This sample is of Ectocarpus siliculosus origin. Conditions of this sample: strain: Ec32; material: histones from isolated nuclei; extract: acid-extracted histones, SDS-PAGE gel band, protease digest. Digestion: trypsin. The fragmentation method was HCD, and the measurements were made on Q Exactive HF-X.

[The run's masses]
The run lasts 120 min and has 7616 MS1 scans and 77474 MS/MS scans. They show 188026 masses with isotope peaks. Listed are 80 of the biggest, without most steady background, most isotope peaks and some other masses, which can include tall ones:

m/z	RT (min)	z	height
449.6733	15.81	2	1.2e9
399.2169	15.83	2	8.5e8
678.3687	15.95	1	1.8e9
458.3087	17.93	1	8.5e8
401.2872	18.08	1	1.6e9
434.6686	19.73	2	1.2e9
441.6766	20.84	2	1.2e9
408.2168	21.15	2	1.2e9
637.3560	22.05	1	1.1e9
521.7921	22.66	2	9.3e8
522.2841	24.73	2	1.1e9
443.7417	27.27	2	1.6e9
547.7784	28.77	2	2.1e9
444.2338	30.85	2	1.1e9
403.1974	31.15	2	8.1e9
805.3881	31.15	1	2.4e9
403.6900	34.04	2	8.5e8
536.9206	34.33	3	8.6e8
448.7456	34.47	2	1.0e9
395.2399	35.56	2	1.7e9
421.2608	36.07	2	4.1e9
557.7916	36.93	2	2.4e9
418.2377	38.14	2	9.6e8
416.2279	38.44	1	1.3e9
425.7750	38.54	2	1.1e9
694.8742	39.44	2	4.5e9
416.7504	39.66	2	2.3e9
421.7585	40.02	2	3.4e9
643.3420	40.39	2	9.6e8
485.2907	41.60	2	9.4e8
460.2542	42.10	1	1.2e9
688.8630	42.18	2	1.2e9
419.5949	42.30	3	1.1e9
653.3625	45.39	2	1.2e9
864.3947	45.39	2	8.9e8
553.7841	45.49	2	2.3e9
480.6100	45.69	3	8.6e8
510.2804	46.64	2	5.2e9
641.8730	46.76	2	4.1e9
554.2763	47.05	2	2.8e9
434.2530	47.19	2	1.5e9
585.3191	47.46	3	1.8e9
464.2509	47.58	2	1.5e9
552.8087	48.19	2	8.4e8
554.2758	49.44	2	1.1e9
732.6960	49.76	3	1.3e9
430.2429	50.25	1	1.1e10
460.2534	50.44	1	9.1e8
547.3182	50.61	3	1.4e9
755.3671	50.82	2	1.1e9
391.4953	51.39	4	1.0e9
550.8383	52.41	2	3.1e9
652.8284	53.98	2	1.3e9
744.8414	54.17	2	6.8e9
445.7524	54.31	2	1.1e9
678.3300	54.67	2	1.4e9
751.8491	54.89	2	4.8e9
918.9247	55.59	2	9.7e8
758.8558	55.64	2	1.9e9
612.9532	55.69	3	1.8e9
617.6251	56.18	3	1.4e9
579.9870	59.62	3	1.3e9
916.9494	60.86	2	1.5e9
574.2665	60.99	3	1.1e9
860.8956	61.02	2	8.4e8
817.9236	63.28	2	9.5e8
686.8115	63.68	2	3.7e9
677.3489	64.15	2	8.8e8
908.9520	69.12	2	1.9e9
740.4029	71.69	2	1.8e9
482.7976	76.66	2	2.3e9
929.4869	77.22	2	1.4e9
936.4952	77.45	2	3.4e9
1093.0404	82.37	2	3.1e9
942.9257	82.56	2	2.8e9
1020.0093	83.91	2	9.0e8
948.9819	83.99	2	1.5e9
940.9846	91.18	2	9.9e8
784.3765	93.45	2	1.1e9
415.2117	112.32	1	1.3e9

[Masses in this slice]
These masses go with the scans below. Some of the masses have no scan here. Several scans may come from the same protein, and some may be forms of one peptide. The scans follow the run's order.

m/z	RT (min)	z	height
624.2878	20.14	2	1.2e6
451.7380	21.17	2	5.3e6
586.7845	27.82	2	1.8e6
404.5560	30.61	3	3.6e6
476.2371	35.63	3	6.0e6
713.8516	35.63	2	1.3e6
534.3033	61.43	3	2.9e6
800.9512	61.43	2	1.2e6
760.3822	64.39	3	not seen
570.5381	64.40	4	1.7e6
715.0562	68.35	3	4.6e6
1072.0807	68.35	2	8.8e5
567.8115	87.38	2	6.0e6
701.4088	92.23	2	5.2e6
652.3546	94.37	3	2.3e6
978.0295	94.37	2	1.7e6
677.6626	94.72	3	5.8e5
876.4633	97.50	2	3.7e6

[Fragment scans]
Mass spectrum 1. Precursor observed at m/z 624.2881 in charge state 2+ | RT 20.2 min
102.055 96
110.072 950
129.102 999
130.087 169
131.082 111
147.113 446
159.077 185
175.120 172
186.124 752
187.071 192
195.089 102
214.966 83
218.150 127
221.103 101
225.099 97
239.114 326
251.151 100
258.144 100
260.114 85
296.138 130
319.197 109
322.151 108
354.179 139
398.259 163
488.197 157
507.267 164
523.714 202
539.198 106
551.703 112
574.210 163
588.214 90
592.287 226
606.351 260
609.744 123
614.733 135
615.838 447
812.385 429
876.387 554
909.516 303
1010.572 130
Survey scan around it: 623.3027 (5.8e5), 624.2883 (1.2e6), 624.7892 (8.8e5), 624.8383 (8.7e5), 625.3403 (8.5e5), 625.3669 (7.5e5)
Best match: GEGKPNDLM[Oxidation]DR 0.60; alternatively other 0.40
Source protein: Adenylosuccinate lyase (Adsl, D8LG38), if the peptide is right
Peaks accounted for: 175.120 is y1, 876.387 is y7, 187.071 is b2, 812.385 is y7-CH4SO, 354.179 is b4-H2O, 159.077 is a2, 592.287 is parent-CH4SO(2+), 102.055 is imm E

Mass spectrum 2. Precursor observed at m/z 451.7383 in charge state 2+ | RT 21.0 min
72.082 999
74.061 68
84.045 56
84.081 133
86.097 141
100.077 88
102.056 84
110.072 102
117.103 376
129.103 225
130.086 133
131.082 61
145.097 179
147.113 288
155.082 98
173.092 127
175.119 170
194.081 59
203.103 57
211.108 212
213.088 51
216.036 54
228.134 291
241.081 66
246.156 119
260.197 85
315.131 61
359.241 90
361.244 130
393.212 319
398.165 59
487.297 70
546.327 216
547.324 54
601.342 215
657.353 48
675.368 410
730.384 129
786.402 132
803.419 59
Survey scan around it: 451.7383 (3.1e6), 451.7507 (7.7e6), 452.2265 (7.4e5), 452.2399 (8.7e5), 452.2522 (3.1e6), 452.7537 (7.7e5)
Best match: ATQDGAALR 0.60; alternatively other 0.40
Source protein: Uncharacterized protein (Esi_0321_0013, D8LL38), if the peptide is right
Peaks accounted for: 175.119 is y1, 359.241 is y3, 487.297 is y5, 730.384 is y7, 173.092 is b2, 155.082 is b2-H2O, 398.165 is b4-H2O, 145.097 is a2, 74.061 is imm T, 84.045 is imm Q-NH3, 86.097 is imm L/I

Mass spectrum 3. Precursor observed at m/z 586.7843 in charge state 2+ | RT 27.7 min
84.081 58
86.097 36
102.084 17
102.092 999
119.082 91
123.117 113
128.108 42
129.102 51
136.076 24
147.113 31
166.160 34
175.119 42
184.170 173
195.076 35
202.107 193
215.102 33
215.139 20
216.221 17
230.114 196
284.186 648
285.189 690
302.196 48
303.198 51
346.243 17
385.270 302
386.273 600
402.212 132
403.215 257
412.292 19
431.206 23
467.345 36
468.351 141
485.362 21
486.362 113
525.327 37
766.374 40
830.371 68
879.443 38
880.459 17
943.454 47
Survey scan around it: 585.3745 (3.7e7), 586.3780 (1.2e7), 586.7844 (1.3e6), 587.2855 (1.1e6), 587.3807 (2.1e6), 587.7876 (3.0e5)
Best match: TQIGSSAM[Oxidation]AYK 0.35; alternatively other 0.65
Source protein: Adenylosuccinate lyase (Adsl, D8LG38), if the peptide is right
Peaks accounted for: 147.113 is y1, 830.371 is y8, 943.454 is y9, 230.114 is b2, 129.102 is y1-H2O, 766.374 is y8-CH4SO, 84.081 is imm K-NH3, 86.097 is imm L/I, 136.076 is imm Y

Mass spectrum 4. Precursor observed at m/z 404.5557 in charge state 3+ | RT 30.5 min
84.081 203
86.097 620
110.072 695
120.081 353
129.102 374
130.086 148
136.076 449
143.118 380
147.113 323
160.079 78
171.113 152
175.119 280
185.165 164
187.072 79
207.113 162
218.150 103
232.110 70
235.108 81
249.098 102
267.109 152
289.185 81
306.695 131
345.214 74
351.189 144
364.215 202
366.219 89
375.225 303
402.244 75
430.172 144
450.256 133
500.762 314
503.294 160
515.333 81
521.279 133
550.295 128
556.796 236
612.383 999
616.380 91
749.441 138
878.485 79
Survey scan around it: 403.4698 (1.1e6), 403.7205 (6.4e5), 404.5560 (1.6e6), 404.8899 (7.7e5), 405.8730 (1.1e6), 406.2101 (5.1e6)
Best match: VAYEHPLVQR 0.99
Source protein: Adenylosuccinate lyase (Adsl, D8LG38)
Peaks accounted for: 175.119 is y1, 402.244 is y3, 515.333 is y4, 612.383 is y5, 306.695 is y5(2+), 749.441 is y6, 375.225 is y6(2+), 878.485 is y7, 521.279 is y8(2+), 556.796 is y9(2+), 171.113 is b2, 143.118 is a2, 207.113 is internal AY-CO, 235.108 is internal AY, 249.098 is internal EH-H2O, 267.109 is internal EH, 430.172 is internal YEH, 86.097 is imm L/I, 110.072 is imm H, 136.076 is imm Y

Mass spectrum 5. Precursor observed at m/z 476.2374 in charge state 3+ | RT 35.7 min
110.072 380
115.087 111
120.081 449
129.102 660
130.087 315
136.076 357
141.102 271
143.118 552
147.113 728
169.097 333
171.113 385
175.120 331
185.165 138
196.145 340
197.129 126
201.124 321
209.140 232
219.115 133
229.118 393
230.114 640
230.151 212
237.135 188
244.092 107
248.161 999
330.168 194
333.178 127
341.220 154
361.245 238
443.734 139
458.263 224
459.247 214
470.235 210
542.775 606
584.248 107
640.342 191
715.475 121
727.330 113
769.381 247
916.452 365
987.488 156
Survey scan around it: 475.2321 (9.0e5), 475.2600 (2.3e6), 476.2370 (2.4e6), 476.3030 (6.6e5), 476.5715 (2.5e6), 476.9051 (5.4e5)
Best match: VAGDPAFEAVHGEK 0.99
Source protein: Adenylosuccinate lyase (Adsl, D8LG38)
Peaks accounted for: 147.113 is y1, 333.178 is y3, 470.235 is y4, 640.342 is y6, 769.381 is y7, 916.452 is y8, 987.488 is y9, 542.775 is y10(2+), 171.113 is b2, 129.102 is y1-H2O, 130.087 is y1-NH3, 143.118 is a2, 244.092 is internal AGD, 110.072 is imm H, 120.081 is imm F

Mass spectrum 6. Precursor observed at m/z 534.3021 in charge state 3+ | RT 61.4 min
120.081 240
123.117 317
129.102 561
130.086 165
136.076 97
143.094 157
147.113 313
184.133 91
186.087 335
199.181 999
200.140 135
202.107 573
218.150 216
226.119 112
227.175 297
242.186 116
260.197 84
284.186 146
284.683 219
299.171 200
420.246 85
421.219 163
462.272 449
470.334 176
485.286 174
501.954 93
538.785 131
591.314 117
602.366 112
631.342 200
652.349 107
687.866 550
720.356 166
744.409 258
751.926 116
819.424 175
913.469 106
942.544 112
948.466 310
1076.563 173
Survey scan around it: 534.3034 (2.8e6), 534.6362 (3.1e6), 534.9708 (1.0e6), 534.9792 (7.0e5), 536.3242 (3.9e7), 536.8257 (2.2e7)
Best match: LLANLKEVEEPFAK 0.99
Source protein: Adenylosuccinate lyase (Adsl, D8LG38)
Peaks accounted for: 147.113 is y1, 218.150 is y2, 462.272 is y4, 591.314 is y5, 720.356 is y6, 819.424 is y7, 948.466 is y8, 1076.563 is y9, 538.785 is y9(2+), 652.349 is y11(2+), 687.866 is y12(2+), 744.409 is y13(2+), 227.175 is b2, 129.102 is y1-H2O, 130.086 is y1-NH3, 200.140 is y2-H2O, 199.181 is a2, 186.087 is internal AN, 242.186 is internal LK, 299.171 is internal LAN, 120.081 is imm F

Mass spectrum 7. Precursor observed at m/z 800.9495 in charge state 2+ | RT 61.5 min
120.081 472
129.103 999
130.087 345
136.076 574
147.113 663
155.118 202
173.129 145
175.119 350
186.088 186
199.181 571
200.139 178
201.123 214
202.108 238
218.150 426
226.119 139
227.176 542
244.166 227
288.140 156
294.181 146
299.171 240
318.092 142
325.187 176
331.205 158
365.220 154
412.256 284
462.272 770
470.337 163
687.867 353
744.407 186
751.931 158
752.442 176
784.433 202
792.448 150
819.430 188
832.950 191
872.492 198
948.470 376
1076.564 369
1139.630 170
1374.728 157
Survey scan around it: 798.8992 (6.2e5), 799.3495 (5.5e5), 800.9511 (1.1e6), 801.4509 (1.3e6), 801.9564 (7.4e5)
Same neutral mass as scan 6, at another charge and at about the same time. Recurring here: that scan's y1, y2, y4, y7, y8, y9, y12(2+) and y13(2+).
Best match: LLANLKEVEEPFAK 0.99
Source protein: Adenylosuccinate lyase (Adsl, D8LG38)
Peaks accounted for: 147.113 is y1, 218.150 is y2, 365.220 is y3, 462.272 is y4, 819.430 is y7, 948.470 is y8, 1076.564 is y9, 1374.728 is y12, 687.867 is y12(2+), 744.407 is y13(2+), 227.176 is b2, 412.256 is b4, 1139.630 is b10, 129.103 is y1-H2O, 130.087 is y1-NH3, 200.139 is y2-H2O, 201.123 is y2-NH3, 199.181 is a2, 186.088 is internal AN, 299.171 is internal LAN, 120.081 is imm F

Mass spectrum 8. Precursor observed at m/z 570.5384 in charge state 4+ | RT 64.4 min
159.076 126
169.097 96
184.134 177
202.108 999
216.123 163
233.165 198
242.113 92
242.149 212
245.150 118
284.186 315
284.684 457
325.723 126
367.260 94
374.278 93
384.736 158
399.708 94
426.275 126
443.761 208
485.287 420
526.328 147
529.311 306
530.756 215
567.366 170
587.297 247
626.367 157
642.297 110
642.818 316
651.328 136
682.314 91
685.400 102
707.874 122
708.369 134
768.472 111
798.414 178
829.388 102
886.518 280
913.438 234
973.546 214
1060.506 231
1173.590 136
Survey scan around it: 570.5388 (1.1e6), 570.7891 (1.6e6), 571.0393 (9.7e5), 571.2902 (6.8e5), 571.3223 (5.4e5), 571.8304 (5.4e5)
Best match: GTTGTQATFLQLFDGDHDKVK 0.90
Source protein: Adenylosuccinate lyase (Adsl, D8LG38)
Peaks accounted for: 374.278 is y3, 626.367 is y5, 798.414 is y7, 399.708 is y7(2+), 913.438 is y8, 1060.506 is y9, 530.756 is y9(2+), 1173.590 is y10, 587.297 is y10(2+), 651.328 is y11(2+), 707.874 is y12(2+), 159.076 is b2, 642.818 is y11-NH3(2+), 242.113 is b3-H2O

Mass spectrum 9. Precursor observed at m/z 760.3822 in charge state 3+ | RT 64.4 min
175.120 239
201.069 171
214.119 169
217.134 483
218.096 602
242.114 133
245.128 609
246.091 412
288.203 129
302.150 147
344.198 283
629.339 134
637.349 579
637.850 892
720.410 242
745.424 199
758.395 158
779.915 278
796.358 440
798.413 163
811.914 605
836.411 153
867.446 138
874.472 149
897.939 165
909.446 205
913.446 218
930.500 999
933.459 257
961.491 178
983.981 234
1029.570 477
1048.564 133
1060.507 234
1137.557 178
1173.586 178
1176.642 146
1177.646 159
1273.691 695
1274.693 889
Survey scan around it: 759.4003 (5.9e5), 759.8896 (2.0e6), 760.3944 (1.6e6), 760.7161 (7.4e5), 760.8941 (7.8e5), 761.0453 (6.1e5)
The same neutral mass as scan 8, at another charge and at about the same time. The peaks in common include that scan's y7, y8, y9 and y10.
Best match: GTTGTQATFLQLFDGDHDKVK 0.90
Source protein: Adenylosuccinate lyase (Adsl, D8LG38)
Peaks accounted for: 798.413 is y7, 913.446 is y8, 1060.507 is y9, 1173.586 is y10, 867.446 is y15(2+), 242.114 is b3-H2O

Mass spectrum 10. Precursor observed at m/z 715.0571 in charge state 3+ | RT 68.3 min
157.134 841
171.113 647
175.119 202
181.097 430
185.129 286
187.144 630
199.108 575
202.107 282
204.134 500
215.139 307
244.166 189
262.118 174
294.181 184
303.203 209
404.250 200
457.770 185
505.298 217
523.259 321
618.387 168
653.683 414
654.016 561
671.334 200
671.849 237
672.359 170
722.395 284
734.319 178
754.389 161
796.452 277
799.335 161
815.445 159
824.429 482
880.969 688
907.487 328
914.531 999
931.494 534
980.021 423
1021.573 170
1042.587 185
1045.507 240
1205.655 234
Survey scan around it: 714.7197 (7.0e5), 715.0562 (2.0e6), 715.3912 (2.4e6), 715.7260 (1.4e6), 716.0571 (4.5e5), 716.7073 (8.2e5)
Best match: ALPTLGFTHYQPAQLTTVGK 0.99
Source protein: Adenylosuccinate lyase (Adsl, D8LG38)
Peaks accounted for: 204.134 is y2, 303.203 is y3, 404.250 is y4, 505.298 is y5, 618.387 is y6, 914.531 is y9, 457.770 is y9(2+), 1042.587 is y10, 1205.655 is y11, 824.429 is y15(2+), 880.969 is y16(2+), 931.494 is y17(2+), 980.021 is y18(2+), 653.683 is y18(3+), 185.129 is b2, 754.389 is b14-H2O(2+), 157.134 is a2, 171.113 is internal LG, 181.097 is internal PT-H2O, 187.144 is internal TL-CO, 199.108 is internal PT, 215.139 is internal TL, 654.016 is y18(3+) 13C

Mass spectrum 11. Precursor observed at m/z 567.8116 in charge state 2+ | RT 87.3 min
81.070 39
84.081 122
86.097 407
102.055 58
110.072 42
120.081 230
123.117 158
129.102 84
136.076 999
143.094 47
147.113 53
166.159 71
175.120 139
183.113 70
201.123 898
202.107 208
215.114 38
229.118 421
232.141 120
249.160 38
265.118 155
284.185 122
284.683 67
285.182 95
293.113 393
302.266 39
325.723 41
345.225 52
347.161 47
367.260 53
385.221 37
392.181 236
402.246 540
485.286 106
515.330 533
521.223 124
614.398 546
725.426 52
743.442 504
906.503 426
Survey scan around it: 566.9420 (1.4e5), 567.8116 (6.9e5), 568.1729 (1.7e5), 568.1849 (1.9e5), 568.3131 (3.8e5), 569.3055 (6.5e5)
Best match: DLYEVLGLGR 0.99
Source protein: Heat shock protein 40 (Hsp, D7G5P1)
Peaks accounted for: 175.120 is y1, 232.141 is y2, 345.225 is y3, 402.246 is y4, 515.330 is y5, 614.398 is y6, 743.442 is y7, 906.503 is y8, 229.118 is b2, 392.181 is b3, 521.223 is b4, 215.114 is y2-NH3, 385.221 is y4-NH3, 725.426 is y7-H2O, 201.123 is a2, 265.118 is internal YE-CO, 293.113 is internal YE, 86.097 is imm L/I, 102.055 is imm E, 136.076 is imm Y

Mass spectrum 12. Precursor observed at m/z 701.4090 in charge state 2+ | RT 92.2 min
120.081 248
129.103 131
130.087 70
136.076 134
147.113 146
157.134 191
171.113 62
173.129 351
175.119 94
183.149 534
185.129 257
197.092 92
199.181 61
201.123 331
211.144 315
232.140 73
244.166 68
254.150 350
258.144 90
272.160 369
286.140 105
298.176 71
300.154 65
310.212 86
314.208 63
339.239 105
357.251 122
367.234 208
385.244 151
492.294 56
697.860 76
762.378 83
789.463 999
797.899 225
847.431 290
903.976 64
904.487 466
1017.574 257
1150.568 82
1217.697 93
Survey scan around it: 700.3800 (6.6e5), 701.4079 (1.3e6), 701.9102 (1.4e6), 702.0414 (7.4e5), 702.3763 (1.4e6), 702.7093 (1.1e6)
Best match: LASLIDPSLFIGR 0.99
Source protein: Adenylosuccinate lyase (Adsl, D8LG38)
Peaks accounted for: 175.119 is y1, 232.140 is y2, 492.294 is y4, 789.463 is y7, 904.487 is y8, 1017.574 is y9, 1217.697 is y11, 185.129 is b2, 272.160 is b3, 385.244 is b4, 254.150 is b3-H2O, 367.234 is b4-H2O, 157.134 is a2, 244.166 is a3, 357.251 is a4, 171.113 is internal IG, 173.129 is internal SL-CO, 201.123 is internal SL, 298.176 is internal PSL, 314.208 is internal SLI, 120.081 is imm F

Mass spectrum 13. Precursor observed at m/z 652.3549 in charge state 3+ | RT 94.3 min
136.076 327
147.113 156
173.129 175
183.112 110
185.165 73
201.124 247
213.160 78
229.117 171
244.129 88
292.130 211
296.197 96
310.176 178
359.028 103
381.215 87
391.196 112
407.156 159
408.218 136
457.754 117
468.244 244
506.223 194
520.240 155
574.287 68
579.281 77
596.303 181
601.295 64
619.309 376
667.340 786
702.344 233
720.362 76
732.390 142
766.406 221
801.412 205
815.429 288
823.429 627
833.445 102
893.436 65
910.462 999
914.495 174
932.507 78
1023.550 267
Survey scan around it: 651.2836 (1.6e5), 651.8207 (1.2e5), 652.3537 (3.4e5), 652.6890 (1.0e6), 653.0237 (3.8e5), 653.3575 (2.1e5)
Best match: IDYQVLTVLSGVAQSAYK 0.99
Source protein: Adenylosuccinate lyase (Adsl, D8LG38)
Peaks accounted for: 147.113 is y1, 310.176 is y2, 381.215 is y3, 468.244 is y4, 596.303 is y5, 667.340 is y6, 766.406 is y7, 823.429 is y8, 910.462 is y9, 1023.550 is y10, 229.117 is b2, 520.240 is b4, 619.309 is b5, 732.390 is b6, 833.445 is b7, 932.507 is b8, 579.281 is y5-NH3, 893.436 is y9-NH3, 601.295 is b5-H2O, 815.429 is b7-H2O, 914.495 is b8-H2O, 201.124 is a2, 185.165 is internal VL-CO, 213.160 is internal VL, 244.129 is internal SGV, 292.130 is internal YQ, 391.196 is internal YQV, 407.156 is internal DYQ, 506.223 is internal DYQV, 136.076 is imm Y

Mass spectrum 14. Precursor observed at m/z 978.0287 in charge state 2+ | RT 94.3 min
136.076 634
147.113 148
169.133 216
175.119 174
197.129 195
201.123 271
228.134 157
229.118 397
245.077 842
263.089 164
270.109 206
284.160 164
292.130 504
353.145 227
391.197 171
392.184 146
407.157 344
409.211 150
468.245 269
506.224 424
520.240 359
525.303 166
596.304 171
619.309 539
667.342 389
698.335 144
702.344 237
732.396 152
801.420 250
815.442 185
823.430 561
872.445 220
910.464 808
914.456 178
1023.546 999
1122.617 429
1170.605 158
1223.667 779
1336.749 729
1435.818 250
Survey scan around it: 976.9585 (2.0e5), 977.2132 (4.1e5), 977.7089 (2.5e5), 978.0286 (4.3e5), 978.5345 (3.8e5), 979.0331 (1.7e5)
Same neutral mass as scan 13, in a different charge state and at about the same time. Shared peaks include scan 13's b6, y1, y4, y5, y6, y8, y9 and y10.
Best match: IDYQVLTVLSGVAQSAYK 0.99
Source protein: Adenylosuccinate lyase (Adsl, D8LG38)
Peaks accounted for: 147.113 is y1, 468.245 is y4, 596.304 is y5, 667.342 is y6, 823.430 is y8, 910.464 is y9, 1023.546 is y10, 1122.617 is y11, 1223.667 is y12, 1336.749 is y13, 1435.818 is y14, 229.118 is b2, 392.184 is b3, 520.240 is b4, 619.309 is b5, 732.396 is b6, 201.123 is a2, 228.134 is internal QV, 292.130 is internal YQ, 391.197 is internal YQV, 407.157 is internal DYQ, 506.224 is internal DYQV, 136.076 is imm Y

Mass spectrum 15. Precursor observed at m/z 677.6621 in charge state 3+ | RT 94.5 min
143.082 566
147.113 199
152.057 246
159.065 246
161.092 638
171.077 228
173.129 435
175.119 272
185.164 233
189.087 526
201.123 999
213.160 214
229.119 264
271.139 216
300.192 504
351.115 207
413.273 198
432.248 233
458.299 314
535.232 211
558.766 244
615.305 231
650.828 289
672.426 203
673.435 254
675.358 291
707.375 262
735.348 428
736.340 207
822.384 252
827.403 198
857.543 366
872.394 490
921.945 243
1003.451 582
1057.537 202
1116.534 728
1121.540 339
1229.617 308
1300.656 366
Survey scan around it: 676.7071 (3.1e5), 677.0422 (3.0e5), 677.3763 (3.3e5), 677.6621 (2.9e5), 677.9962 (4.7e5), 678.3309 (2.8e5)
Best match: unknown

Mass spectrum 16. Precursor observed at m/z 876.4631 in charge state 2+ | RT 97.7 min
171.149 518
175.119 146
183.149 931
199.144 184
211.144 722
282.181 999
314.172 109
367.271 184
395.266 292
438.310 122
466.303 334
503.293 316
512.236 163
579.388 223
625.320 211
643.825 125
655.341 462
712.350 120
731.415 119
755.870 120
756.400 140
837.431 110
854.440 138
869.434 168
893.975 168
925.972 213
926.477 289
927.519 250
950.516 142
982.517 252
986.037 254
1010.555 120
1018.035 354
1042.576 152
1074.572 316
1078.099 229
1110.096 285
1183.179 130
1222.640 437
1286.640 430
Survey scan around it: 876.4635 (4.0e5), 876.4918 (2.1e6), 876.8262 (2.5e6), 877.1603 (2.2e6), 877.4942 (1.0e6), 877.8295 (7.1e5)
Best match: [Acetyl]-ASLESLLAAGAAPPAEGGK 0.60; alternatively other 0.40
Source protein: Adenylosuccinate lyase (Adsl, D8LG38), if the peptide is right
Peaks accounted for: 655.341 is y7, 854.440 is y10, 314.172 is b3, 756.400 is b7, 512.236 is b5-H2O, 625.320 is b6-H2O

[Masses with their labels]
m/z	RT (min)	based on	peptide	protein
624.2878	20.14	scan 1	GEGKPNDLM[Oxidation]DR (uncertain)	Adsl, if the peptide is right
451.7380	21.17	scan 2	ATQDGAALR (uncertain)	Uncharacterized protein (D8LL38), if the peptide is right
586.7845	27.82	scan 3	TQIGSSAM[Oxidation]AYK (only a guess)	Adsl, if the peptide is right
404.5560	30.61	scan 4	VAYEHPLVQR	Adsl
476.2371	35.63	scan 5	VAGDPAFEAVHGEK	Adsl
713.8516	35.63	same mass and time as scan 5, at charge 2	VAGDPAFEAVHGEK	Adsl
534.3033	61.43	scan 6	LLANLKEVEEPFAK	Adsl
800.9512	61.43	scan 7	LLANLKEVEEPFAK	Adsl
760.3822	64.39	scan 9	GTTGTQATFLQLFDGDHDKVK	Adsl
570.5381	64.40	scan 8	GTTGTQATFLQLFDGDHDKVK	Adsl
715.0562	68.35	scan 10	ALPTLGFTHYQPAQLTTVGK	Adsl
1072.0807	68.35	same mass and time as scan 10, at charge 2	ALPTLGFTHYQPAQLTTVGK	Adsl
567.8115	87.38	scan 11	DLYEVLGLGR	Hsp
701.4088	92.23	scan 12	LASLIDPSLFIGR	Adsl
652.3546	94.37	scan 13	IDYQVLTVLSGVAQSAYK	Adsl
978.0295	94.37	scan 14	IDYQVLTVLSGVAQSAYK	Adsl
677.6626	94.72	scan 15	unknown	-
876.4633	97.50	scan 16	[Acetyl]-ASLESLLAAGAAPPAEGGK (uncertain)	Adsl, if the peptide is right

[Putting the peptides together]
- Scans 4, 5, 6, 7, 8, 9, 10, 12, 13 and 14: 7 peptides of Adenylosuccinate lyase (Adsl, D8LG38). These scans cover residues 21-30, 161-180, 210-230, 257-274, 281-294 and 437-463 of its 497 residues. Scans 1, 3 and 16 may belong here too.